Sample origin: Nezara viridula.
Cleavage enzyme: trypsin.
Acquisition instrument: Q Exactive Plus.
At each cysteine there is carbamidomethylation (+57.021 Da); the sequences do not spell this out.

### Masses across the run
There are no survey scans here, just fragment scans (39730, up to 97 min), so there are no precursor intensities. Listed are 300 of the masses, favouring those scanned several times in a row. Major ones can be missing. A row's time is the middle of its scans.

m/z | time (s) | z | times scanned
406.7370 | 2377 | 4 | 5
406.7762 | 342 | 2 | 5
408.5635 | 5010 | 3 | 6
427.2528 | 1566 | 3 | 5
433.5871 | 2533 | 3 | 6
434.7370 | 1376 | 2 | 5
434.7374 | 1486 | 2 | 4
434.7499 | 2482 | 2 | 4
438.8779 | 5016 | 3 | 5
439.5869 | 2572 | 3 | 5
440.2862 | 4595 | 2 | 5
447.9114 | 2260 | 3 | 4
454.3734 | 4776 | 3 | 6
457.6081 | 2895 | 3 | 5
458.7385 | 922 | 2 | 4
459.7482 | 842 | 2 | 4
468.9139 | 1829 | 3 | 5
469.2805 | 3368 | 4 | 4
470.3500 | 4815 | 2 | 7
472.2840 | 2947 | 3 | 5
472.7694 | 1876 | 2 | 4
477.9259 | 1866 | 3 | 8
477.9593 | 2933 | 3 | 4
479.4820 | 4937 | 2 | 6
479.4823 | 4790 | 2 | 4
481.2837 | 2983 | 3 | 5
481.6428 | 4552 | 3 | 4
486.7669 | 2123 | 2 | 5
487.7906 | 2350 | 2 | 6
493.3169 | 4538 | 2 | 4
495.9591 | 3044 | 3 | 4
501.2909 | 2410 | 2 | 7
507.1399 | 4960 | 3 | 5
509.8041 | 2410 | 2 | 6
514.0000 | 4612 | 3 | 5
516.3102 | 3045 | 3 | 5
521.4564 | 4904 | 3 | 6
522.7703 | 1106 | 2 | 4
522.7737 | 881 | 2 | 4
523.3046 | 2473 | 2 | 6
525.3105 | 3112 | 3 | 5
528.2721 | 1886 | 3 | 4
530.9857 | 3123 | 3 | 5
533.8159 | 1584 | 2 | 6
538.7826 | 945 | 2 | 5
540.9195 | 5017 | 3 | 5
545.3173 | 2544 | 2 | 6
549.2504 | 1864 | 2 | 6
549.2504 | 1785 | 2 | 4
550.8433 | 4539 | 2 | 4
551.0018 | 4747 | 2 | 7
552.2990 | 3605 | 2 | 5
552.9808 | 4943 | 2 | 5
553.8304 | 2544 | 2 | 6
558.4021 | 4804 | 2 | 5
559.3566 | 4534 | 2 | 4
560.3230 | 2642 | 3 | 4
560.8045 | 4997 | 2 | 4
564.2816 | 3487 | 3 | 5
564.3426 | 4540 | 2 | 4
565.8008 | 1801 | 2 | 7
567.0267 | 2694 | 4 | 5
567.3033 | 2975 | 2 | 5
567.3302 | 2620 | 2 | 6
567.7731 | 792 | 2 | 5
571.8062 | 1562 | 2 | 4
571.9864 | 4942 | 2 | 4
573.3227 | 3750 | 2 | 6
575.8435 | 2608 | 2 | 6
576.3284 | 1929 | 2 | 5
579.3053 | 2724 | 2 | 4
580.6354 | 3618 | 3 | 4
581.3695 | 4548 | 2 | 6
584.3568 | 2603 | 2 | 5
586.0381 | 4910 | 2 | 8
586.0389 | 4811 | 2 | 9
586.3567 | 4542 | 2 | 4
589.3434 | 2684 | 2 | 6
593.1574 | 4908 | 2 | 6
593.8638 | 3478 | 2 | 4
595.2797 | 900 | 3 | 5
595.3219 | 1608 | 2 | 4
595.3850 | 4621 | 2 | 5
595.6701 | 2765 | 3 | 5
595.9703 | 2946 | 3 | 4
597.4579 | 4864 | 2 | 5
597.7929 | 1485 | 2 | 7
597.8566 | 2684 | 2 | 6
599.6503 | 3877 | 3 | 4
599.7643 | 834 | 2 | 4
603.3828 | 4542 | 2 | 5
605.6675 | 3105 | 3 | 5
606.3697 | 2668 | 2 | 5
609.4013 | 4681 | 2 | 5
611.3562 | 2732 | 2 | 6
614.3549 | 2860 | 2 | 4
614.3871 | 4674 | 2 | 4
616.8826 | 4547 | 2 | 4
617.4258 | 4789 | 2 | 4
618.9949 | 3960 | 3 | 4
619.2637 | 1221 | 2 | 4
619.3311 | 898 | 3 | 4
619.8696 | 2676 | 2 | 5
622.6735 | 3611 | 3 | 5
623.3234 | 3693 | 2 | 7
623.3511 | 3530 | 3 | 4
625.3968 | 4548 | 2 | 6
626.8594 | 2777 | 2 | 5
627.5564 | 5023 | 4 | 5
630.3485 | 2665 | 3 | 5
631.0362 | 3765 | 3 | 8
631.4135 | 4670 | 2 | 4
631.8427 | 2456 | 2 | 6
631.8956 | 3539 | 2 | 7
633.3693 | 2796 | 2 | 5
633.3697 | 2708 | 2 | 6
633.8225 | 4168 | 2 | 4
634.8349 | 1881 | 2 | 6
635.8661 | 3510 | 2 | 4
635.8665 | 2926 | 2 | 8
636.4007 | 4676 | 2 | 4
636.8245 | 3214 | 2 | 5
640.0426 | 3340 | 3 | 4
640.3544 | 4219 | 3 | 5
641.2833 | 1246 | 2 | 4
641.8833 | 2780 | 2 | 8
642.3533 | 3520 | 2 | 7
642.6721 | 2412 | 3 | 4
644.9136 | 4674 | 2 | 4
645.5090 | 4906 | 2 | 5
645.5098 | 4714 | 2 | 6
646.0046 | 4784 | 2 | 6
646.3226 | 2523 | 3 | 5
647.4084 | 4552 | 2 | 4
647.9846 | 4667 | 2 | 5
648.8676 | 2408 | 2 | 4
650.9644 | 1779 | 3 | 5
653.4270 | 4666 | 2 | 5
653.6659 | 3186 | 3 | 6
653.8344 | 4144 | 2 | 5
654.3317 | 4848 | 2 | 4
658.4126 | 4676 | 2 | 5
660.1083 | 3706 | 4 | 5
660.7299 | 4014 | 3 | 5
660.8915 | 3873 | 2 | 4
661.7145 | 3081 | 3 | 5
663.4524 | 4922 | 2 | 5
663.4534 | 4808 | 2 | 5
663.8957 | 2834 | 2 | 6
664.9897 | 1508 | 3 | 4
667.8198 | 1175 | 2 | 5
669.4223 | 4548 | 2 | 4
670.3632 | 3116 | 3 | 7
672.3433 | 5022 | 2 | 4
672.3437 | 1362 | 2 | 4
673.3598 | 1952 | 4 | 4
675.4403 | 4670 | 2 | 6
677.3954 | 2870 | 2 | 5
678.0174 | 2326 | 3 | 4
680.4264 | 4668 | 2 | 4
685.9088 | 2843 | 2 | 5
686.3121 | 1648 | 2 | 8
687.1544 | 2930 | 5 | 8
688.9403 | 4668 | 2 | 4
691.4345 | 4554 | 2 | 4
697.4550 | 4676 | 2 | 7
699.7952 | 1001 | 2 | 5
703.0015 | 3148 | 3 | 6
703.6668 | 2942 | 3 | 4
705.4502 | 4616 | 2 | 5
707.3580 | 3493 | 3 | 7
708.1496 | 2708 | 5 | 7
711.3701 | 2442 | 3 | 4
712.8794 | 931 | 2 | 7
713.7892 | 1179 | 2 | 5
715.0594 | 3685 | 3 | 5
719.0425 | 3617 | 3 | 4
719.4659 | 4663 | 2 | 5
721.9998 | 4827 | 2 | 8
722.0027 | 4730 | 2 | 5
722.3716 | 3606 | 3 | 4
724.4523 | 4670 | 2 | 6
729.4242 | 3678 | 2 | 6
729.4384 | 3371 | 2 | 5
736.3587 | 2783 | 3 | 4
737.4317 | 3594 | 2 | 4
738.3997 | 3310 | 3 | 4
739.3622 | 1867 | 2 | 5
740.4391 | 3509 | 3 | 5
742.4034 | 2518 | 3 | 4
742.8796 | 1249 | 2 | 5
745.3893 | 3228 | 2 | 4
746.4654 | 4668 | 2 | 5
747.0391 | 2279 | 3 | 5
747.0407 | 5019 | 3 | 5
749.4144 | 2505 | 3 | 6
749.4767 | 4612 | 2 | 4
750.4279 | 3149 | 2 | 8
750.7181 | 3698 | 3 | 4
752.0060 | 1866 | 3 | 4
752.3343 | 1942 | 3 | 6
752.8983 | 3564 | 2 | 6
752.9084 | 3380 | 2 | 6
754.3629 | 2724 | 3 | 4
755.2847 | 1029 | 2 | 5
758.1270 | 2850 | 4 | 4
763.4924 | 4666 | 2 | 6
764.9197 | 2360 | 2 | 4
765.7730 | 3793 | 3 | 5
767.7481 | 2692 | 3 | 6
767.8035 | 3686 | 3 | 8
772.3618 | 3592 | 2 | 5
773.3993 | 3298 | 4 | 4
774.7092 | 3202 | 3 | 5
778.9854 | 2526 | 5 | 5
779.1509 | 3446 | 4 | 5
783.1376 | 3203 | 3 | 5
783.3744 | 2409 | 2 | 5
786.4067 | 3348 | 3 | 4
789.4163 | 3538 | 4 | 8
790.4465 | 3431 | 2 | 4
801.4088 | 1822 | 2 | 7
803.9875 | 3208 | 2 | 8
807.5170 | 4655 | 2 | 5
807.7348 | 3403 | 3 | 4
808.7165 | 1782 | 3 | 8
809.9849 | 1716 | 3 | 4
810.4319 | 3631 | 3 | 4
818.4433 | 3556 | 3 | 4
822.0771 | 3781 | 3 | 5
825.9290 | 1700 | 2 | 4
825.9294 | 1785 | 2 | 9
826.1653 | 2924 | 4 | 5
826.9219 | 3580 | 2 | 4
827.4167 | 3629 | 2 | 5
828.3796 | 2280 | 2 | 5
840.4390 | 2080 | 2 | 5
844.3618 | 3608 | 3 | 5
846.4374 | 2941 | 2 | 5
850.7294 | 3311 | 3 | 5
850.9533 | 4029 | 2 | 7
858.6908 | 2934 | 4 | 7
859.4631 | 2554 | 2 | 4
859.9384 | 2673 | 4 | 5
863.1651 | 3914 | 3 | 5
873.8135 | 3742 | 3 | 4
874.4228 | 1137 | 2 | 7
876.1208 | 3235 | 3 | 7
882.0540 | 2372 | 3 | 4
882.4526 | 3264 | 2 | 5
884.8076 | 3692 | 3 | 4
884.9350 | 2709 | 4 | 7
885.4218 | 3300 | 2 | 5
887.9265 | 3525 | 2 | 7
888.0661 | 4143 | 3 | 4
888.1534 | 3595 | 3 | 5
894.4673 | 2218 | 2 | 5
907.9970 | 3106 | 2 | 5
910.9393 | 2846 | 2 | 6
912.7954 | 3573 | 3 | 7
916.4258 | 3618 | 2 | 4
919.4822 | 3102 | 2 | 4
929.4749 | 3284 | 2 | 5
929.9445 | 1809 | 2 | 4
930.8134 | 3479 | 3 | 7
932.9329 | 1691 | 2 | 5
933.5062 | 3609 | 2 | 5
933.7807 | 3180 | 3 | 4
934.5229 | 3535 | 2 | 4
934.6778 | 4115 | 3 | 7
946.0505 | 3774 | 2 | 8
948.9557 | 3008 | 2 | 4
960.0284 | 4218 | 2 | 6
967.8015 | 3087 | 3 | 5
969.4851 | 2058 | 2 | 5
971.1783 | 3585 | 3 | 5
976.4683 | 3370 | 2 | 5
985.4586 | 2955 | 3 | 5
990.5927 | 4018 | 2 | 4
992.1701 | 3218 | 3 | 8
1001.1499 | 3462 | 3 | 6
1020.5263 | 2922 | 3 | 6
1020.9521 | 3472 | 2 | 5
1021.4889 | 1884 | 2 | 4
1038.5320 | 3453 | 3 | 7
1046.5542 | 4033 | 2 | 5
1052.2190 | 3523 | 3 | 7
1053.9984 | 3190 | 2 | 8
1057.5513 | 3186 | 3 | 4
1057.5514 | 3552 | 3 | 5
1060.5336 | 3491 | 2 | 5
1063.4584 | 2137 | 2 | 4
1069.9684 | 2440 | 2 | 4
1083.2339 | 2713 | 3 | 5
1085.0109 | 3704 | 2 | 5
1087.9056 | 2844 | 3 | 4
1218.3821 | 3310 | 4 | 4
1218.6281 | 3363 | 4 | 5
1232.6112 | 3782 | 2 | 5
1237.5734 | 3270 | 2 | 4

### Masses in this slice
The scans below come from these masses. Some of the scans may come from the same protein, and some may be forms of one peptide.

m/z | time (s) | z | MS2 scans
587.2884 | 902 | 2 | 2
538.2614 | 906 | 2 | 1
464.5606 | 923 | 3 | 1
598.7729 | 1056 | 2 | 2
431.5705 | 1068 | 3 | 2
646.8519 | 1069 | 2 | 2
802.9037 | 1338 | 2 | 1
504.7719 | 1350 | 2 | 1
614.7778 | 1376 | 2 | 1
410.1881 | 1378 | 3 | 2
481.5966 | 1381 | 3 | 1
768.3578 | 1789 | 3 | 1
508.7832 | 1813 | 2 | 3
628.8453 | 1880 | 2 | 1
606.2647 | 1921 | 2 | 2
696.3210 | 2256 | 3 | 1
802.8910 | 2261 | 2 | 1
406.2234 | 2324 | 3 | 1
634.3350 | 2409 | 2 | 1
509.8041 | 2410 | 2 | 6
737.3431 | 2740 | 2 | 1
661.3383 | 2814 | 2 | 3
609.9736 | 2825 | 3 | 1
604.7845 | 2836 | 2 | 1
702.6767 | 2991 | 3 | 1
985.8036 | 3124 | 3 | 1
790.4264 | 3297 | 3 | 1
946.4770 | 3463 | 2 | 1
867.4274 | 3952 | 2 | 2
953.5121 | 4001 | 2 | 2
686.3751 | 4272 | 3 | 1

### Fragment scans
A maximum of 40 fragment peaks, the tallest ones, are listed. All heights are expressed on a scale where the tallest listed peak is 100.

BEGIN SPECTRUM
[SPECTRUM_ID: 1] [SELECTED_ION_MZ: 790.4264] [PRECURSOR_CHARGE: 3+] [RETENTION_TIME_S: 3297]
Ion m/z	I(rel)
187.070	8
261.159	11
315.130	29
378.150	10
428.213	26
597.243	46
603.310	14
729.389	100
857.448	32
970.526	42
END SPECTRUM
Potential peptides:
  GEQIITELDLSSIIQPVQTER | 0.90
Ion assignments: 729.39 -> y_6, 857.45 -> y_7, 970.53 -> y_8, 187.07 -> b_2, 315.13 -> b_3, 428.21 -> b_4

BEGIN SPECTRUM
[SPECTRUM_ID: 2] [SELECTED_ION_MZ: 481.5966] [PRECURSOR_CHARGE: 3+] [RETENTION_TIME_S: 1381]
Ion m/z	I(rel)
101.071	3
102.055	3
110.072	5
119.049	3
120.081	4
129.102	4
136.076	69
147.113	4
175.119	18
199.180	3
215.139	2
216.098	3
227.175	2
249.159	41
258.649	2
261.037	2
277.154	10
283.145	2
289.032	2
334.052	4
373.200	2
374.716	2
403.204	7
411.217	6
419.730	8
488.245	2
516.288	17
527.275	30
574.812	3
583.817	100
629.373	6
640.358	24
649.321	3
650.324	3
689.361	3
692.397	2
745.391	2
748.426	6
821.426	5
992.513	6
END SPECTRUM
Potential peptides:
  YLLSQPPRPTDR | 0.99
Ion assignments: 175.12 -> y_1, 488.25 -> y_4, 419.73 -> y_7 2+, 527.28 -> y_9 2+, 583.82 -> y_10 2+, 640.36 -> y_11 2+, 277.15 -> b_2, 821.43 -> y_7-NH3, 411.22 -> y_7-NH3 2+, 574.81 -> y_10-H2O 2+, 249.16 -> a_2, 199.18 -> LL-CO internal, 216.10 -> SQ internal, 227.18 -> LL internal, 101.07 -> immonium Q, 136.08 -> immonium Y

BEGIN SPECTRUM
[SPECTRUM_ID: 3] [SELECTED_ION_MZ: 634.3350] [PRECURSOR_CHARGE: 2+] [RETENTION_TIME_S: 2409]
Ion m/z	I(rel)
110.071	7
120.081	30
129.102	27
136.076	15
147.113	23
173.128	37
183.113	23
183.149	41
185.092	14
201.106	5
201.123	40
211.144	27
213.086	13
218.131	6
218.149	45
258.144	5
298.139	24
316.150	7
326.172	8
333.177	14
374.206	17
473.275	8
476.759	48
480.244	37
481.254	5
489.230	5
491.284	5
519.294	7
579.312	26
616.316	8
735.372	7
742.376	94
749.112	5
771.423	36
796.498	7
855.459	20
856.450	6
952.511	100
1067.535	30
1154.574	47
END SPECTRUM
Potential peptides:
  ISDPIYVFDAK | 0.99
Ion assignments: 147.11 -> y_1, 218.15 -> y_2, 333.18 -> y_3, 480.24 -> y_4, 579.31 -> y_5, 742.38 -> y_6, 855.46 -> y_7, 952.51 -> y_8, 476.76 -> y_8 2+, 1067.54 -> y_9, 1154.57 -> y_10, 201.12 -> b_2, 316.15 -> b_3, 129.10 -> y_1-H2O, 183.11 -> b_2-H2O, 298.14 -> b_3-H2O, 173.13 -> a_2, 183.15 -> PI-CO internal, 185.09 -> DP-CO internal, 211.14 -> PI internal, 213.09 -> DP internal, 326.17 -> DPI internal, 374.21 -> PIY internal, 473.28 -> PIYV internal, 489.23 -> DPIY internal, 735.37 -> PIYVFD internal, 120.08 -> immonium F, 136.08 -> immonium Y

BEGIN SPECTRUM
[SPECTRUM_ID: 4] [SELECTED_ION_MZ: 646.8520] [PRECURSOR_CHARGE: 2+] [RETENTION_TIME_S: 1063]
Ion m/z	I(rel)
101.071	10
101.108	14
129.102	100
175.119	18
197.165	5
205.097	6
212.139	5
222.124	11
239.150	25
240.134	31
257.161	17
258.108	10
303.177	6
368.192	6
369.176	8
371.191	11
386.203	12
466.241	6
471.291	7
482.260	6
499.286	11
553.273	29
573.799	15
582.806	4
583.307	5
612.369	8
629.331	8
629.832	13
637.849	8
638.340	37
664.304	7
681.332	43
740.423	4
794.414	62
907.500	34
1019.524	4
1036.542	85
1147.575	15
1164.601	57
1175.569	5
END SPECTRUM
Potential peptides:
  KQEILQSYQR | 0.99
Ion assignments: 175.12 -> y_1, 303.18 -> y_2, 466.24 -> y_3, 553.27 -> y_4, 681.33 -> y_5, 794.41 -> y_6, 907.50 -> y_7, 1036.54 -> y_8, 1164.60 -> y_9, 582.81 -> y_9 2+, 257.16 -> b_2, 386.20 -> b_3, 499.29 -> b_4, 612.37 -> b_5, 740.42 -> b_6, 664.30 -> y_5-NH3, 1019.52 -> y_8-NH3, 1147.58 -> y_9-NH3, 573.80 -> y_9-H2O 2+, 239.15 -> b_2-H2O, 240.13 -> b_2-NH3, 368.19 -> b_3-H2O, 369.18 -> b_3-NH3, 482.26 -> b_4-NH3, 101.11 -> a_1, 471.29 -> a_4, 637.85 -> parent-H2O 2+, 638.34 -> parent-NH3 2+, 258.11 -> QE internal, 371.19 -> QEI internal, 101.07 -> immonium Q, 583.31 -> y_9 2+ M+1

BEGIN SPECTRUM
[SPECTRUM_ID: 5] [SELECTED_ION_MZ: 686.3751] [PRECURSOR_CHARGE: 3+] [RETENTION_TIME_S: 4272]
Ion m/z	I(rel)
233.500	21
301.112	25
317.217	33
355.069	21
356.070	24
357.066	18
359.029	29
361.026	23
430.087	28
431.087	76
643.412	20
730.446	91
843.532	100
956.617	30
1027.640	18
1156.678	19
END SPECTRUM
Potential peptides:
  GENVATTEVEAIISNIVGLK | 0.90
Ion assignments: 317.22 -> y_3, 643.41 -> y_6, 730.45 -> y_7, 843.53 -> y_8, 956.62 -> y_9, 1027.64 -> y_10, 1156.68 -> y_11, 301.11 -> b_3

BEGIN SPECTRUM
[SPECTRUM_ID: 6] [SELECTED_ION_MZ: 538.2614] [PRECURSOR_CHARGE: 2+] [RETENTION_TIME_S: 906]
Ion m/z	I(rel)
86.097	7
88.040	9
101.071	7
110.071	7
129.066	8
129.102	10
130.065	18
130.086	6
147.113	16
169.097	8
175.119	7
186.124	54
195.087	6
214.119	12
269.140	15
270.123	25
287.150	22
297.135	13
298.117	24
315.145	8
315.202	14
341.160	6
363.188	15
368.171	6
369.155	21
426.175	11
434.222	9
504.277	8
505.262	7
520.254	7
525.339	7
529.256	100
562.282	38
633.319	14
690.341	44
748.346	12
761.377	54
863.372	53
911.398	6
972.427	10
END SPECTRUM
Potential peptides:
  QWEEEARK | 0.35
  other | 0.65
Ion assignments: 147.11 -> y_1, 761.38 -> y_6, 315.15 -> b_2, 129.10 -> y_1-H2O, 130.09 -> y_1-NH3, 297.14 -> b_2-H2O, 298.12 -> b_2-NH3, 426.18 -> b_3-H2O, 911.40 -> b_7-H2O, 101.07 -> a_1, 287.15 -> a_2, 529.26 -> parent-H2O 2+

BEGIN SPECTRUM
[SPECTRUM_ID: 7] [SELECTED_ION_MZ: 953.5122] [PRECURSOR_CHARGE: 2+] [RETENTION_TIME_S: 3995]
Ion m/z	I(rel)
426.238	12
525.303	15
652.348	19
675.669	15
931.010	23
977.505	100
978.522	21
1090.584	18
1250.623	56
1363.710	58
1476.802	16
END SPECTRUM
Potential peptides:
  VGVSSILCLPDLFFNPK | 0.90
Ion assignments: 652.35 -> y_5, 977.51 -> y_8, 1090.58 -> y_9, 1250.62 -> y_10, 1363.71 -> y_11, 1476.80 -> y_12, 525.30 -> b_6-H2O

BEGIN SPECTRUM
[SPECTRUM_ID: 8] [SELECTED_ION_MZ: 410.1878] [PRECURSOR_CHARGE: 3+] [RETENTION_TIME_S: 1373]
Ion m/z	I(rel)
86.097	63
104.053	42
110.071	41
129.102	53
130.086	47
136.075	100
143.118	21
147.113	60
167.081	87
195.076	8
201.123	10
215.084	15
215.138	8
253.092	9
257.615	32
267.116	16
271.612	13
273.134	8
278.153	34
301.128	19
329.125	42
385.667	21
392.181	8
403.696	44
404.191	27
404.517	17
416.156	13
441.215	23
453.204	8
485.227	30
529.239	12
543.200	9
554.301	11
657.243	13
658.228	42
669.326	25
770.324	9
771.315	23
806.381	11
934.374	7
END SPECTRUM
Potential peptides:
  QMYHDLYMK | 0.99
Ion assignments: 147.11 -> y_1, 278.15 -> y_2, 441.22 -> y_3, 554.30 -> y_4, 669.33 -> y_5, 806.38 -> y_6, 403.70 -> y_6 2+, 485.23 -> y_7 2+, 129.10 -> y_1-H2O, 130.09 -> y_1-NH3, 543.20 -> b_4-NH3, 271.61 -> b_4-H2O 2+, 657.24 -> b_5-H2O, 658.23 -> b_5-NH3, 329.13 -> b_5-H2O 2+, 770.32 -> b_6-H2O, 771.32 -> b_6-NH3, 385.67 -> b_6-H2O 2+, 934.37 -> b_7-NH3, 253.09 -> HD internal, 273.13 -> YH-CO internal, 301.13 -> YH internal, 392.18 -> DLY internal, 416.16 -> YHD internal, 529.24 -> YHDL internal, 86.10 -> immonium L/I, 104.05 -> immonium M, 110.07 -> immonium H, 136.08 -> immonium Y

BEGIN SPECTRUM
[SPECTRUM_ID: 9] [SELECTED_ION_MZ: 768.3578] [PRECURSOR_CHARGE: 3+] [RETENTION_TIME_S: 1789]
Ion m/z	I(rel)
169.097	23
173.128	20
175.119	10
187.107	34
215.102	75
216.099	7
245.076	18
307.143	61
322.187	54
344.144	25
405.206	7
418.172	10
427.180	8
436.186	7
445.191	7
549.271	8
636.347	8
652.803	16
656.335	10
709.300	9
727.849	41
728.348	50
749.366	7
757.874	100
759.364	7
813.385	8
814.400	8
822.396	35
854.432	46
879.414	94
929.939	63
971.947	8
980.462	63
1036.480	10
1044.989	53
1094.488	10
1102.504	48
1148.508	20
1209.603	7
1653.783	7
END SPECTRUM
Potential peptides:
  VDETTNEPIRGPDGLCIECK | 0.99
Ion assignments: 307.14 -> y_2, 436.19 -> y_3, 549.27 -> y_4, 709.30 -> y_5, 822.40 -> y_6, 879.41 -> y_7, 1148.51 -> y_10, 652.80 -> y_11 2+, 757.87 -> y_13 2+, 929.94 -> y_16 2+, 980.46 -> y_17 2+, 1044.99 -> y_18 2+, 1102.50 -> y_19 2+, 215.10 -> b_2, 344.14 -> b_3, 445.19 -> b_4, 418.17 -> y_3-H2O, 749.37 -> y_13-NH3 2+, 813.39 -> y_14-H2O 2+, 971.95 -> y_17-NH3 2+, 1036.48 -> y_18-NH3 2+, 427.18 -> b_4-H2O, 187.11 -> a_2, 216.10 -> TN internal, 245.08 -> DE internal, 636.35 -> PIRGPD internal

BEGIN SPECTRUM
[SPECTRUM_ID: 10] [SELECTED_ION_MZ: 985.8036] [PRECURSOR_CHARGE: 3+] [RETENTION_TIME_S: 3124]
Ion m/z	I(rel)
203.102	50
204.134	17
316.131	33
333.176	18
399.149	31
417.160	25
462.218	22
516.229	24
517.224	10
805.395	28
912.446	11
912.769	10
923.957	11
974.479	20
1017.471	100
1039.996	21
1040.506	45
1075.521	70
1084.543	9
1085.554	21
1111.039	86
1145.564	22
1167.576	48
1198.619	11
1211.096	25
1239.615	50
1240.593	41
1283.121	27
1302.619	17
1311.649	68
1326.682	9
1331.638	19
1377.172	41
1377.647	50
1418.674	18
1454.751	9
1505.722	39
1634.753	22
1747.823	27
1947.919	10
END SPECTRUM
Potential peptides: no reliable match

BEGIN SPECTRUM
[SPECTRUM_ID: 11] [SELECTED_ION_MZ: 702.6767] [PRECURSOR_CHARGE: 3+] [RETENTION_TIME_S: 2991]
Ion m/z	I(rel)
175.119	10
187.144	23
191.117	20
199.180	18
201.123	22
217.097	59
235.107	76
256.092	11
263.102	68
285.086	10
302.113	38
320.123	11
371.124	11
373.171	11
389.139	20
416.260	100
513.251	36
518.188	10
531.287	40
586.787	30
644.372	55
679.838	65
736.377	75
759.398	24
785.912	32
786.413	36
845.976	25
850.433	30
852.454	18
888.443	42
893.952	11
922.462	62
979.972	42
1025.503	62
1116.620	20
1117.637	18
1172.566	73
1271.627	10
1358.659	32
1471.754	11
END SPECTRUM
Potential peptides: none found

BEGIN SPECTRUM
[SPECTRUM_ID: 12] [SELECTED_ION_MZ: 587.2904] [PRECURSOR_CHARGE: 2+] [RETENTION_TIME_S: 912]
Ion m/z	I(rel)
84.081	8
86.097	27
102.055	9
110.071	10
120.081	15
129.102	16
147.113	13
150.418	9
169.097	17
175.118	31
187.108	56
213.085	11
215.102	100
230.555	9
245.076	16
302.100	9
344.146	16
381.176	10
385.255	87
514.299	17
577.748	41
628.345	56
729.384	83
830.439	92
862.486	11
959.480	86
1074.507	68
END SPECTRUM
Potential peptides:
  VDETTNEPIR | 0.99
Ion assignments: 175.12 -> y_1, 385.26 -> y_3, 514.30 -> y_4, 628.35 -> y_5, 729.38 -> y_6, 830.44 -> y_7, 959.48 -> y_8, 1074.51 -> y_9, 215.10 -> b_2, 344.15 -> b_3, 187.11 -> a_2, 245.08 -> DE internal, 86.10 -> immonium L/I, 102.06 -> immonium E

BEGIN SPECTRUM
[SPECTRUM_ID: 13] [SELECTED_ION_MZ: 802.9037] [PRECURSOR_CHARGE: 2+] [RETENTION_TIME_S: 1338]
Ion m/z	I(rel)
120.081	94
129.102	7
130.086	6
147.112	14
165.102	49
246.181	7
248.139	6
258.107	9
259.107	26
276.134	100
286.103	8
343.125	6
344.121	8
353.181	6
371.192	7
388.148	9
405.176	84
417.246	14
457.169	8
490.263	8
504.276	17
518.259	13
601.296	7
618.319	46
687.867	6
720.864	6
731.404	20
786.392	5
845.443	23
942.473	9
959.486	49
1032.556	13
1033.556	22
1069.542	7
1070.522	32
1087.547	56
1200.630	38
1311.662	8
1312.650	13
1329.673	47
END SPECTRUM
Potential peptides:
  FQEIQNNINSGNVK | 0.99
Ion assignments: 147.11 -> y_1, 246.18 -> y_2, 417.25 -> y_4, 504.28 -> y_5, 618.32 -> y_6, 731.40 -> y_7, 845.44 -> y_8, 959.49 -> y_9, 1087.55 -> y_10, 1200.63 -> y_11, 1329.67 -> y_12, 276.13 -> b_2, 405.18 -> b_3, 518.26 -> b_4, 129.10 -> y_1-H2O, 130.09 -> y_1-NH3, 601.30 -> y_6-NH3, 1069.54 -> y_10-H2O, 1070.52 -> y_10-NH3, 1311.66 -> y_12-H2O, 1312.65 -> y_12-NH3, 259.11 -> b_2-NH3, 388.15 -> b_3-NH3, 248.14 -> a_2, 490.26 -> a_4, 258.11 -> QE internal, 353.18 -> QEI-H2O internal, 371.19 -> QEI internal, 120.08 -> immonium F

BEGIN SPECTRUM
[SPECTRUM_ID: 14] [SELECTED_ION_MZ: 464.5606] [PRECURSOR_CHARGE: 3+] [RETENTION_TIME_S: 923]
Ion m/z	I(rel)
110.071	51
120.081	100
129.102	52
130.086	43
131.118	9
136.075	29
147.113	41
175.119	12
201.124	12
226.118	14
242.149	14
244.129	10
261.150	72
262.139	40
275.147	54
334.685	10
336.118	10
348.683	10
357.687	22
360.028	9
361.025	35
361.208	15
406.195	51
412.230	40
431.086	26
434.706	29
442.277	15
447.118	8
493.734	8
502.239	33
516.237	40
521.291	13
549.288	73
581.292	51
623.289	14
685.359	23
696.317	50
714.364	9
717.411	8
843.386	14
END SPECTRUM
Potential peptides:
  RPTGHFN(+0.98)GYVDK | 0.99
Ion assignments: 147.11 -> y_1, 262.14 -> y_2, 361.21 -> y_3, 581.29 -> y_5, 696.32 -> y_6, 843.39 -> y_7, 412.23 -> b_4, 549.29 -> b_5, 275.15 -> b_5 2+, 348.68 -> b_6 2+, 406.20 -> b_7 2+, 434.71 -> b_8 2+, 516.24 -> b_9 2+, 623.29 -> b_11 2+, 129.10 -> y_1-H2O, 130.09 -> y_1-NH3, 244.13 -> y_2-H2O, 521.29 -> a_5, 336.12 -> N(+0.98)GY internal, 110.07 -> immonium H, 120.08 -> immonium F, 136.08 -> immonium Y

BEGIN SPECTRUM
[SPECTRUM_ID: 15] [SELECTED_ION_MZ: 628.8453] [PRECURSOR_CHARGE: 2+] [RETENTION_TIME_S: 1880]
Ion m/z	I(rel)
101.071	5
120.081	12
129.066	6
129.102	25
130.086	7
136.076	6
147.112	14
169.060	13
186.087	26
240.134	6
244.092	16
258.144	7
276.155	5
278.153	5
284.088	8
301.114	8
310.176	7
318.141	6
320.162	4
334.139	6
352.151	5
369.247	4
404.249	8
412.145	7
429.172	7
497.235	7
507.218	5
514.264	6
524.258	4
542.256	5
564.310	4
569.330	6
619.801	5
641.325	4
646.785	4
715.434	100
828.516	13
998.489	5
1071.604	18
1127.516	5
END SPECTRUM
Potential peptides:
  GQDQIPTLSGIK | 0.99
Ion assignments: 147.11 -> y_1, 404.25 -> y_4, 715.43 -> y_7, 828.52 -> y_8, 1071.60 -> y_10, 186.09 -> b_2, 301.11 -> b_3, 429.17 -> b_4, 542.26 -> b_5, 129.10 -> y_1-H2O, 130.09 -> y_1-NH3, 169.06 -> b_2-NH3, 284.09 -> b_3-NH3, 412.15 -> b_4-NH3, 514.26 -> a_5, 240.13 -> LSG-H2O internal, 244.09 -> QD internal, 258.14 -> LSG internal, 569.33 -> PTLSGI internal, 101.07 -> immonium Q

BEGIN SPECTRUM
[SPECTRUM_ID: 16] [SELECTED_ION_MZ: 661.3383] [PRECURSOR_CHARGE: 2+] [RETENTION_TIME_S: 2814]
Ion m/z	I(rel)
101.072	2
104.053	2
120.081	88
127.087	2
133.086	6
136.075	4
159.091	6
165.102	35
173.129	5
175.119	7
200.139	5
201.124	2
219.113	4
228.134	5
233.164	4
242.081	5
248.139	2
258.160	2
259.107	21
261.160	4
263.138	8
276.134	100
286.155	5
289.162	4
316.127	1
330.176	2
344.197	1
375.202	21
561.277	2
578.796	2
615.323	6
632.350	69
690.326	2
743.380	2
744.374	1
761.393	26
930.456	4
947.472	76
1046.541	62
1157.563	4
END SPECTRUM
Potential peptides:
  FQVWEPFVNR | 0.99
Ion assignments: 175.12 -> y_1, 289.16 -> y_2, 632.35 -> y_5, 761.39 -> y_6, 947.47 -> y_7, 1046.54 -> y_8, 276.13 -> b_2, 375.20 -> b_3, 561.28 -> b_4, 690.33 -> b_5, 615.32 -> y_5-NH3, 743.38 -> y_6-H2O, 744.37 -> y_6-NH3, 1157.56 -> y_9-NH3, 578.80 -> y_9-H2O 2+, 259.11 -> b_2-NH3, 248.14 -> a_2, 200.14 -> QV-CO internal, 228.13 -> QV internal, 258.16 -> VW-CO internal, 286.16 -> VW internal, 316.13 -> WE internal, 344.20 -> PFV internal, 101.07 -> immonium Q, 120.08 -> immonium F, 159.09 -> immonium W

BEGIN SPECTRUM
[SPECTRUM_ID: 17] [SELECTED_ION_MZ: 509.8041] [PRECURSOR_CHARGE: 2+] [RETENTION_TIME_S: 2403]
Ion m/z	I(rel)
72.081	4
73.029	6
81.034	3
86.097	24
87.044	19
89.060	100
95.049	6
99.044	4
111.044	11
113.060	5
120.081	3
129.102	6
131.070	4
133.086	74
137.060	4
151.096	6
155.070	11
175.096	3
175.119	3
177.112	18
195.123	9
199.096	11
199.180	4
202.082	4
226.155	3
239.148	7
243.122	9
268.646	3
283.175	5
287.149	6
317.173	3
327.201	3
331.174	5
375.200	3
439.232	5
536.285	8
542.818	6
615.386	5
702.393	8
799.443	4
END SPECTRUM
Potential peptides: unknown

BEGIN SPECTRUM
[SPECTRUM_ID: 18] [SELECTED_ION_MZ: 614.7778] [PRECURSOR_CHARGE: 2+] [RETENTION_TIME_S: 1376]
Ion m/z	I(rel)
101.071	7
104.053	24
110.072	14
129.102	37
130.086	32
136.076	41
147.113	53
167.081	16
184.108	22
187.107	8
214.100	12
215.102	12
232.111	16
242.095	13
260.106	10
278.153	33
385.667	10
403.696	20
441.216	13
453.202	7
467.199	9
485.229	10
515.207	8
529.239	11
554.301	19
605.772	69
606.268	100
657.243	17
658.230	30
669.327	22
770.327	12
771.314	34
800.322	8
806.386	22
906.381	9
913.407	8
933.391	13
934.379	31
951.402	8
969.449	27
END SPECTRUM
The same neutral mass as scan 8, at another charge and at about the same time. The peaks in common include scan 8's y_1, y_2, y_3, y_4, y_5, y_6, y_6 2+ and y_7 2+.
Potential peptides:
  QMYHDLYMK | 0.99
Ion assignments: 147.11 -> y_1, 278.15 -> y_2, 441.22 -> y_3, 554.30 -> y_4, 669.33 -> y_5, 806.39 -> y_6, 403.70 -> y_6 2+, 969.45 -> y_7, 485.23 -> y_7 2+, 260.11 -> b_2, 951.40 -> b_7, 129.10 -> y_1-H2O, 130.09 -> y_1-NH3, 242.10 -> b_2-H2O, 657.24 -> b_5-H2O, 658.23 -> b_5-NH3, 770.33 -> b_6-H2O, 771.31 -> b_6-NH3, 385.67 -> b_6-H2O 2+, 933.39 -> b_7-H2O, 934.38 -> b_7-NH3, 467.20 -> b_7-H2O 2+, 101.07 -> a_1, 232.11 -> a_2, 605.77 -> parent-H2O 2+, 606.27 -> parent-NH3 2+, 529.24 -> YHDL internal, 104.05 -> immonium M, 110.07 -> immonium H, 136.08 -> immonium Y

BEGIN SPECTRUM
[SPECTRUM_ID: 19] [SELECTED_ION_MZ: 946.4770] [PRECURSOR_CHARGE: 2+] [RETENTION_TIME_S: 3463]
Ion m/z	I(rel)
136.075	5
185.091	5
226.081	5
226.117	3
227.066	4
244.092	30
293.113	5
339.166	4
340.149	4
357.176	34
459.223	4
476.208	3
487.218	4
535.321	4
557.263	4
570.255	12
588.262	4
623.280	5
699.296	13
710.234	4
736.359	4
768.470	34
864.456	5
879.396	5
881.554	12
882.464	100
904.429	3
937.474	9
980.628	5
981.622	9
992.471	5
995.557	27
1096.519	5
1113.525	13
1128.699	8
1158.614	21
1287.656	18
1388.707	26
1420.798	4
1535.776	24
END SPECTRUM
Potential peptides:
  QDIFTEYIPSYGAFLK | 0.99
Ion assignments: 535.32 -> y_5, 882.46 -> y_8, 995.56 -> y_9, 1158.61 -> y_10, 1287.66 -> y_11, 1388.71 -> y_12, 1535.78 -> y_13, 244.09 -> b_2, 357.18 -> b_3, 864.46 -> y_8-H2O, 226.08 -> b_2-H2O, 227.07 -> b_2-NH3, 339.17 -> b_3-H2O, 340.15 -> b_3-NH3, 487.22 -> b_4-NH3, 588.26 -> b_5-NH3, 992.47 -> b_8-H2O, 937.47 -> parent-H2O 2+, 185.09 -> PS internal, 293.11 -> EY internal, 623.28 -> PSYGAF internal, 136.08 -> immonium Y

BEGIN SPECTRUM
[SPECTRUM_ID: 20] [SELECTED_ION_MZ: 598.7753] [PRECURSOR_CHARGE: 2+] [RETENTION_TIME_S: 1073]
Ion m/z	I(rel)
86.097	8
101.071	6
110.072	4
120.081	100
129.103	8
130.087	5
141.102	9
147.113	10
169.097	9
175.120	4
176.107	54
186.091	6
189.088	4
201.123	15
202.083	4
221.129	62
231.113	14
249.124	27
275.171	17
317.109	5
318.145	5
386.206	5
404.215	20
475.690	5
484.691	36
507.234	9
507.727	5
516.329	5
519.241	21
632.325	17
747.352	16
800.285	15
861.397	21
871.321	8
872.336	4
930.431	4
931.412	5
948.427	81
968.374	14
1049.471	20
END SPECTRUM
Potential peptides:
  FTSNDLDEGAK | 0.99
Ion assignments: 147.11 -> y_1, 275.17 -> y_3, 404.22 -> y_4, 519.24 -> y_5, 632.33 -> y_6, 747.35 -> y_7, 861.40 -> y_8, 948.43 -> y_9, 1049.47 -> y_10, 249.12 -> b_2, 129.10 -> y_1-H2O, 130.09 -> y_1-NH3, 201.12 -> y_2-NH3, 386.21 -> y_4-H2O, 231.11 -> b_2-H2O, 318.15 -> b_3-H2O, 221.13 -> a_2, 189.09 -> TS internal, 202.08 -> SN internal, 317.11 -> SND internal, 86.10 -> immonium L/I, 120.08 -> immonium F

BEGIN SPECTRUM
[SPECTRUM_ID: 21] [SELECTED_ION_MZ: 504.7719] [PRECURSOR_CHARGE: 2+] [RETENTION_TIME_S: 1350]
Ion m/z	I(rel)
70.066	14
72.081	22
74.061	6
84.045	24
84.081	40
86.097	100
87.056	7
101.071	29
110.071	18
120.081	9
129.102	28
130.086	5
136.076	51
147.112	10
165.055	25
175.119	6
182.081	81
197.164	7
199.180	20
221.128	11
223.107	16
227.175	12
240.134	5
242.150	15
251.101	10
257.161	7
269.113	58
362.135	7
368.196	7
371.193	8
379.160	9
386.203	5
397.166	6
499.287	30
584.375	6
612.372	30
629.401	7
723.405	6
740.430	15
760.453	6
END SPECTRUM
Compared with scan 4, the neutral mass is about 284.16 Da lighter. The peaks in common include that scan's b_2, b_3, b_4, b_5 and b_6. Shifted by that mass: scan 4's y_3 to 182.08 (y_1 here), y_4 to 269.11 (y_2 here).
Potential peptides:
  KQEILQSY | 0.99
Ion assignments: 182.08 -> y_1, 269.11 -> y_2, 257.16 -> b_2, 386.20 -> b_3, 499.29 -> b_4, 612.37 -> b_5, 740.43 -> b_6, 251.10 -> y_2-H2O, 379.16 -> y_3-H2O, 240.13 -> b_2-NH3, 368.20 -> b_3-H2O, 723.41 -> b_6-NH3, 584.38 -> a_5, 199.18 -> IL-CO internal, 227.18 -> IL internal, 242.15 -> LQ internal, 371.19 -> QEI internal, 84.05 -> immonium E-H2O, 84.08 -> immonium K-NH3, 86.10 -> immonium L/I, 101.07 -> immonium Q, 136.08 -> immonium Y

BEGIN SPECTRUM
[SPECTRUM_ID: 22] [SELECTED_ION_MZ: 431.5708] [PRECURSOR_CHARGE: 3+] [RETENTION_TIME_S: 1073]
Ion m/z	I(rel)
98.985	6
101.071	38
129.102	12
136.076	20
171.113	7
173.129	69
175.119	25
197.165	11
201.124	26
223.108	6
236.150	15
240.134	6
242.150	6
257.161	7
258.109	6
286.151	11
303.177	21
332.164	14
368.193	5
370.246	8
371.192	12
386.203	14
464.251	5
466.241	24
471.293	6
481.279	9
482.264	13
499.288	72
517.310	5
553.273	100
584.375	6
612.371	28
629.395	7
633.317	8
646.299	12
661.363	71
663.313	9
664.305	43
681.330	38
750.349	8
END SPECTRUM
Same neutral mass as scan 4, at another charge and at about the same time. Shared peaks include that scan's b_3, b_4, b_5, y_1, y_2, y_3, y_4 and y_5.
Potential peptides:
  KQEILQSYQR | 0.99
Ion assignments: 175.12 -> y_1, 303.18 -> y_2, 466.24 -> y_3, 553.27 -> y_4, 681.33 -> y_5, 257.16 -> b_2, 386.20 -> b_3, 499.29 -> b_4, 612.37 -> b_5, 286.15 -> y_2-NH3, 664.31 -> y_5-NH3, 332.16 -> y_5-H2O 2+, 240.13 -> b_2-NH3, 368.19 -> b_3-H2O, 481.28 -> b_4-H2O, 482.26 -> b_4-NH3, 471.29 -> a_4, 584.38 -> a_5, 242.15 -> LQ internal, 258.11 -> QE internal, 371.19 -> QEI internal, 101.07 -> immonium Q, 136.08 -> immonium Y

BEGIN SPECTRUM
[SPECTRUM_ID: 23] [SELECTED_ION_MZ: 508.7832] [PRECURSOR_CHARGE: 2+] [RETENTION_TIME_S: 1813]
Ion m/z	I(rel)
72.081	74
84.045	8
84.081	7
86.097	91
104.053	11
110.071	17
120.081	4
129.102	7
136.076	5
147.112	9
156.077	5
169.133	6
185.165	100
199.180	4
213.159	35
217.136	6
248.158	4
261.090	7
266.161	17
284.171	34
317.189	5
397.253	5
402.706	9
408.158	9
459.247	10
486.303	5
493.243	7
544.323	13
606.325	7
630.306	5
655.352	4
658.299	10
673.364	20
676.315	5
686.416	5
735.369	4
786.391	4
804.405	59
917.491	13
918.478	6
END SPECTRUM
Potential peptides:
  VLMEFIHK | 0.99
Ion assignments: 147.11 -> y_1, 284.17 -> y_2, 397.25 -> y_3, 544.32 -> y_4, 673.36 -> y_5, 804.41 -> y_6, 402.71 -> y_6 2+, 917.49 -> y_7, 459.25 -> y_7 2+, 213.16 -> b_2, 129.10 -> y_1-H2O, 266.16 -> y_2-H2O, 655.35 -> y_5-H2O, 786.39 -> y_6-H2O, 185.17 -> a_2, 261.09 -> ME internal, 408.16 -> MEF internal, 72.08 -> immonium V, 84.05 -> immonium E-H2O, 84.08 -> immonium K-NH3, 86.10 -> immonium L/I, 104.05 -> immonium M, 110.07 -> immonium H, 120.08 -> immonium F

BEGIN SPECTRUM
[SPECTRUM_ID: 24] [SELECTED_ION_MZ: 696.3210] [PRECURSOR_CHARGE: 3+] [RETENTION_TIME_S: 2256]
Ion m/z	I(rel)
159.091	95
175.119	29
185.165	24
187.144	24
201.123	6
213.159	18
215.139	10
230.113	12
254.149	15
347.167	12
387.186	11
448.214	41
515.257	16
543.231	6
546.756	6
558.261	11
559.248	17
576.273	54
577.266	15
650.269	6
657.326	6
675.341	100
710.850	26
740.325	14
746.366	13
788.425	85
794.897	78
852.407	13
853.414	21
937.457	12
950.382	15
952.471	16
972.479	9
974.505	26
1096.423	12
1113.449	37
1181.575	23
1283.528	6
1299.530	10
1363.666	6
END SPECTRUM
Potential peptides:
  TNDDKFDNYWLVQTGDR | 0.99
Ion assignments: 175.12 -> y_1, 347.17 -> y_3, 448.21 -> y_4, 576.27 -> y_5, 675.34 -> y_6, 788.43 -> y_7, 974.51 -> y_8, 950.38 -> b_8, 1113.45 -> b_9, 1299.53 -> b_10, 650.27 -> b_10 2+, 558.26 -> y_5-H2O, 559.25 -> y_5-NH3, 657.33 -> y_6-H2O, 1096.42 -> b_9-NH3, 185.17 -> LV-CO internal, 213.16 -> LV internal, 230.11 -> QT internal, 159.09 -> immonium W

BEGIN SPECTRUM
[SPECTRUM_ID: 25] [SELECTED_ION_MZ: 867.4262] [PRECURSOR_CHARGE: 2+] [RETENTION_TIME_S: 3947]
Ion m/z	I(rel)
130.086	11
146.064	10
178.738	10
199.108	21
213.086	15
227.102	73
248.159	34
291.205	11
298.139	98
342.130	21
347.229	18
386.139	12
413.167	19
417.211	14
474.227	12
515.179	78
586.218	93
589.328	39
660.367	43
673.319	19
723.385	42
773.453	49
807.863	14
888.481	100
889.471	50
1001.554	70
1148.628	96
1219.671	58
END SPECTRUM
Potential peptides:
  (+42.01)-MDPEAFLDLANQVTK | 0.99
Ion assignments: 248.16 -> y_2, 347.23 -> y_3, 589.33 -> y_5, 660.37 -> y_6, 773.45 -> y_7, 888.48 -> y_8, 1001.55 -> y_9, 1148.63 -> y_10, 1219.67 -> y_11, 723.39 -> y_13 2+, 386.14 -> b_3, 515.18 -> b_4, 586.22 -> b_5, 130.09 -> y_1-NH3, 146.06 -> a_1, 199.11 -> PE-CO internal, 213.09 -> DP internal, 227.10 -> PE internal, 298.14 -> PEA internal, 342.13 -> DPE internal, 413.17 -> DPEA internal, 673.32 -> PEAFLD internal

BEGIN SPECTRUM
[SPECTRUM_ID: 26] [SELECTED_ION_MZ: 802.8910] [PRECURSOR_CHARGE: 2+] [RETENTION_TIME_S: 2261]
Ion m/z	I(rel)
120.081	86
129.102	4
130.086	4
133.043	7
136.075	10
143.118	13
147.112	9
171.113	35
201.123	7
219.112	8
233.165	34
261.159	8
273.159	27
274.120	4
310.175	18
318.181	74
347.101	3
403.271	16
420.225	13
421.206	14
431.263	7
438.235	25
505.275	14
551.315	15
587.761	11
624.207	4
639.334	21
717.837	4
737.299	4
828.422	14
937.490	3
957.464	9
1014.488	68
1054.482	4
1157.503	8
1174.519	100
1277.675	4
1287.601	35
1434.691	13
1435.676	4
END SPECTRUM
Potential peptides:
  VAFICGENYIQYK | 0.99
Ion assignments: 147.11 -> y_1, 310.18 -> y_2, 438.24 -> y_3, 551.32 -> y_4, 828.42 -> y_6, 957.46 -> y_7, 1014.49 -> y_8, 1174.52 -> y_9, 587.76 -> y_9 2+, 1287.60 -> y_10, 717.84 -> y_11 2+, 171.11 -> b_2, 318.18 -> b_3, 431.26 -> b_4, 129.10 -> y_1-H2O, 130.09 -> y_1-NH3, 420.23 -> y_3-H2O, 421.21 -> y_3-NH3, 143.12 -> a_2, 403.27 -> a_4, 219.11 -> AF internal, 233.17 -> FI-CO internal, 261.16 -> FI internal, 274.12 -> IC internal, 347.10 -> CGE internal, 120.08 -> immonium F, 133.04 -> immonium C(cam), 136.08 -> immonium Y

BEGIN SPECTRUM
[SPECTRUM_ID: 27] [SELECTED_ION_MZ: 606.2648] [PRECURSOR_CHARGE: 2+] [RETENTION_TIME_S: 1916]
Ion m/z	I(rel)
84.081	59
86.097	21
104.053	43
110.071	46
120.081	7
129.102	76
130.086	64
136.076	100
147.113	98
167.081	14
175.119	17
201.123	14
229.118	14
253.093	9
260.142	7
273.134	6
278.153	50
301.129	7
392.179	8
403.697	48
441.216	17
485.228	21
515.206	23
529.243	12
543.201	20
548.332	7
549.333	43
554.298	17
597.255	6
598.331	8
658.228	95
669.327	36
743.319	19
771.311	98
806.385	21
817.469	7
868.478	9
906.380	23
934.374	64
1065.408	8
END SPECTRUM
Against scan 18, this peptide measures about 17.03 Da lighter. Shared peaks include scan 18's y_1, y_2, y_3, y_4, y_5, y_6, y_6 2+ and y_7 2+. Shifted by that mass: scan 18's b_7 to 934.37.
Potential peptides:
  (-17.03)-QMYHDLYMK | 0.99
Ion assignments: 147.11 -> y_1, 278.15 -> y_2, 441.22 -> y_3, 554.30 -> y_4, 669.33 -> y_5, 806.39 -> y_6, 403.70 -> y_6 2+, 485.23 -> y_7 2+, 543.20 -> b_4, 658.23 -> b_5, 771.31 -> b_6, 934.37 -> b_7, 1065.41 -> b_8, 129.10 -> y_1-H2O, 130.09 -> y_1-NH3, 260.14 -> y_2-H2O, 515.21 -> a_4, 743.32 -> a_6, 906.38 -> a_7, 597.26 -> parent-H2O 2+, 201.12 -> DL-CO internal, 229.12 -> DL internal, 253.09 -> HD internal, 273.13 -> YH-CO internal, 301.13 -> YH internal, 392.18 -> DLY internal, 529.24 -> YHDL internal, 84.08 -> immonium K-NH3, 86.10 -> immonium L/I, 104.05 -> immonium M, 110.07 -> immonium H, 136.08 -> immonium Y

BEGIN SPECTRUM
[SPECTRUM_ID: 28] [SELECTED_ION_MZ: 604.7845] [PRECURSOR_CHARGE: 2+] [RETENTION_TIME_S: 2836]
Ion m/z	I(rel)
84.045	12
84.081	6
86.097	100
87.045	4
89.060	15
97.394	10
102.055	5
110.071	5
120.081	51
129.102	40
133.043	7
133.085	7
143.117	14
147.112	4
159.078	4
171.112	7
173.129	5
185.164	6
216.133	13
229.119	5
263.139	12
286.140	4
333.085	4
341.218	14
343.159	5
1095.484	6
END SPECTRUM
Potential peptides: no reliable match

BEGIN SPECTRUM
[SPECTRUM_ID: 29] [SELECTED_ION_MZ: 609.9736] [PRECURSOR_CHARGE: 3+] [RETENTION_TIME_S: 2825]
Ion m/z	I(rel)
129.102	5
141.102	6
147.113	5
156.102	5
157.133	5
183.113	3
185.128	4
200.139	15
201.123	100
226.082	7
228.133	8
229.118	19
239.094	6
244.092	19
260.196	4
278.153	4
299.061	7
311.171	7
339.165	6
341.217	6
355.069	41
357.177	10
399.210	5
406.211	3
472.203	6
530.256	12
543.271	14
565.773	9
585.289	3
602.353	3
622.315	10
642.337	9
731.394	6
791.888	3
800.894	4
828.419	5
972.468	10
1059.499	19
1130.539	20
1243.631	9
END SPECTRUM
Potential peptides:
  DIENILASGSWVHQMK | 0.99
Ion assignments: 147.11 -> y_1, 278.15 -> y_2, 406.21 -> y_3, 543.27 -> y_4, 642.34 -> y_5, 828.42 -> y_6, 972.47 -> y_8, 1059.50 -> y_9, 530.26 -> y_9 2+, 1130.54 -> y_10, 565.77 -> y_10 2+, 1243.63 -> y_11, 622.32 -> y_11 2+, 229.12 -> b_2, 472.20 -> b_4, 585.29 -> b_5, 129.10 -> y_1-H2O, 791.89 -> y_14-NH3 2+, 201.12 -> a_2, 157.13 -> LA-CO internal, 185.13 -> LA internal, 200.14 -> NI-CO internal, 226.08 -> EN-H2O internal, 228.13 -> NI internal, 244.09 -> EN internal, 339.17 -> IEN-H2O internal, 341.22 -> NIL internal, 357.18 -> IEN internal

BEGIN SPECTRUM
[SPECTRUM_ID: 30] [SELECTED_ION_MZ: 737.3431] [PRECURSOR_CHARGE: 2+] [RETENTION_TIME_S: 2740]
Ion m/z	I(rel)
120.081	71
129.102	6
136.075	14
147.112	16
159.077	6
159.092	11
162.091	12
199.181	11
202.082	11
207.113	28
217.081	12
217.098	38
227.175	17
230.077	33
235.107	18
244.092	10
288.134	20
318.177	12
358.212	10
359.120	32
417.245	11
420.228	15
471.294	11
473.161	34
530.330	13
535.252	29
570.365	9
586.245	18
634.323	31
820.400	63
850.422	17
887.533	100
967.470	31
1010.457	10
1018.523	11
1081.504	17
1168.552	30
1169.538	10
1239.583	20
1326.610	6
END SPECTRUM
Potential peptides:
  FSASNFWVDCIK | 0.99
Ion assignments: 147.11 -> y_1, 420.23 -> y_3, 535.25 -> y_4, 634.32 -> y_5, 820.40 -> y_6, 967.47 -> y_7, 1081.50 -> y_8, 1168.55 -> y_9, 1239.58 -> y_10, 1326.61 -> y_11, 235.11 -> b_2, 129.10 -> y_1-H2O, 217.10 -> b_2-H2O, 288.13 -> b_3-H2O, 207.11 -> a_2, 159.08 -> SA internal, 202.08 -> SN internal, 120.08 -> immonium F, 159.09 -> immonium W

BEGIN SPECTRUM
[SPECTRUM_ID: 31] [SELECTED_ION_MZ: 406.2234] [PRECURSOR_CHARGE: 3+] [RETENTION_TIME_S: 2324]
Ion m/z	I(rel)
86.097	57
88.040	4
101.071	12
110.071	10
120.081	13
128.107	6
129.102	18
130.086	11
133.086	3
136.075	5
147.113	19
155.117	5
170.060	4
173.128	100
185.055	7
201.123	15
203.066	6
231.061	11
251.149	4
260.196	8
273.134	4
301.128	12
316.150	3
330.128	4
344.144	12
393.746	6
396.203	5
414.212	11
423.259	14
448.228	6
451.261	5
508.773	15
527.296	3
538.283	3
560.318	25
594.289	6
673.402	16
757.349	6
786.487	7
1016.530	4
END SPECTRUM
Potential peptides:
  TVDDLIHYLK | 0.99
Ion assignments: 147.11 -> y_1, 260.20 -> y_2, 423.26 -> y_3, 560.32 -> y_4, 673.40 -> y_5, 786.49 -> y_6, 393.75 -> y_6 2+, 451.26 -> y_7 2+, 1016.53 -> y_8, 508.77 -> y_8 2+, 201.12 -> b_2, 316.15 -> b_3, 129.10 -> y_1-H2O, 130.09 -> y_1-NH3, 173.13 -> a_2, 203.07 -> DD-CO internal, 231.06 -> DD internal, 251.15 -> IH internal, 273.13 -> HY-CO internal, 301.13 -> HY internal, 330.13 -> VDD internal, 344.14 -> DDL internal, 414.21 -> IHY internal, 527.30 -> LIHY internal, 86.10 -> immonium L/I, 88.04 -> immonium D, 110.07 -> immonium H, 136.08 -> immonium Y

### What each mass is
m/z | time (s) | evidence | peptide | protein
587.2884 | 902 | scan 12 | VDETTNEPIR | Very long-chain fatty acid transport protein (A0A9P0EFR6)
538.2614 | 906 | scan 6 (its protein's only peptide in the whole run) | QWEEEARK (only a guess) | Major facilitator superfamily (MFS) profile domain-containing protein (A0A9P0H7K4), if the peptide is right (rests on one peptide)
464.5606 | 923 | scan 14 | RPTGHFN(+0.98)GYVDK | Very long-chain fatty acid transport protein (A0A9P0EFR6)
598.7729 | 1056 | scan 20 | FTSNDLDEGAK | N-acetylneuraminate lyase (A0A9P0HJI6)
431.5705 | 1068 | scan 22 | KQEILQSYQR | Ribosomal protein L19 (A0A9P0MVV9)
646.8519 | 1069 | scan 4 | KQEILQSYQR | Ribosomal protein L19 (A0A9P0MVV9)
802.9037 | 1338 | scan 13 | FQEIQNNINSGNVK | N-acetylneuraminate lyase (A0A9P0HJI6)
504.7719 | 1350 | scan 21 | KQEILQSY | Ribosomal protein L19 (A0A9P0MVV9)
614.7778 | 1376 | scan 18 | QMYHDLYMK | Ribosomal protein L19 (A0A9P0MVV9)
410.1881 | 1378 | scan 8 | QMYHDLYMK | Ribosomal protein L19 (A0A9P0MVV9)
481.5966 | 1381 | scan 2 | YLLSQPPRPTDR | Very long-chain fatty acid transport protein (A0A9P0EFR6)
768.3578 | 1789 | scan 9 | VDETTNEPIRGPDGLCIECK | Very long-chain fatty acid transport protein (A0A9P0EFR6)
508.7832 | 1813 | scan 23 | VLMEFIHK | Ribosomal protein L19 (A0A9P0MVV9)
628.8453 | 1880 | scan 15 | GQDQIPTLSGIK | N-acetylneuraminate lyase (A0A9P0HJI6)
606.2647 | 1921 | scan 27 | (-17.03)-QMYHDLYMK | Ribosomal protein L19 (A0A9P0MVV9)
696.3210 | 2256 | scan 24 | TNDDKFDNYWLVQTGDR | SH3 domain-containing protein (A0A9P0HTC7)
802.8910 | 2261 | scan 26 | VAFICGENYIQYK | Very long-chain fatty acid transport protein (A0A9P0EFR6)
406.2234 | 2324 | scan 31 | TVDDLIHYLK | N-acetylneuraminate lyase (A0A9P0HJI6)
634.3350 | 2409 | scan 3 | ISDPIYVFDAK | Very long-chain fatty acid transport protein (A0A9P0EFR6)
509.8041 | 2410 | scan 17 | probably an ethoxylated polymer, in a series 44.026 Da apart in neutral mass | -
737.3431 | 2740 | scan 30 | FSASNFWVDCIK | Very long-chain fatty acid transport protein (A0A9P0EFR6)
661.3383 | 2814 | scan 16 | FQVWEPFVNR | Very long-chain fatty acid transport protein (A0A9P0EFR6)
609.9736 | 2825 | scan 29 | DIENILASGSWVHQMK | N-acetylneuraminate lyase (A0A9P0HJI6)
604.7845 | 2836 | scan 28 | no label | -
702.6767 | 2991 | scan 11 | no label | -
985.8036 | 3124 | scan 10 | no label | -
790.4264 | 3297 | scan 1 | GEQIITELDLSSIIQPVQTER | SH3 domain-containing protein (A0A9P0HTC7)
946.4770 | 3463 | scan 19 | QDIFTEYIPSYGAFLK | N-acetylneuraminate lyase (A0A9P0HJI6)
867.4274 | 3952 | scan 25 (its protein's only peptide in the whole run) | (+42.01)-MDPEAFLDLANQVTK | Trimeric intracellular cation channel type B (A0A9P0E641) (rests on one peptide)
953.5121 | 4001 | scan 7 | VGVSSILCLPDLFFNPK | N-acetylneuraminate lyase (A0A9P0HJI6)
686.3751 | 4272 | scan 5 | GENVATTEVEAIISNIVGLK | Very long-chain fatty acid transport protein (A0A9P0EFR6)

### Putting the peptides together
- Scans 1 and 24: 2 peptides of SH3 domain-containing protein (NEZAVI_LOCUS14857, A0A9P0HTC7). These scans cover residues 72-88 and 107-127 of its 263 residues.
- Scans 2, 3, 5, 9, 12, 14, 16, 26 and 30: 9 peptides of Very long-chain fatty acid transport protein (NEZAVI_LOCUS4700, A0A9P0EFR6). These scans cover residues 82-94, 300-311, 326-337, 351-360, 407-426, 440-451, 498-517 and 596-606 of its 628 residues.
- Scans 4, 8, 18, 21, 22, 23 and 27: 4 peptides of Ribosomal protein L19 (NEZAVI_LOCUS14253, A0A9P0MVV9). These scans cover residues 144-152, 163-170 and 207-216 of its 225 residues.
- Scans 7, 13, 15, 19, 20, 29 and 31: 7 peptides of N-acetylneuraminate lyase (NEZAVI_LOCUS11825, A0A9P0HJI6). These scans cover residues 24-39, 103-129, 162-184, 225-238 and 250-265 of its 285 residues.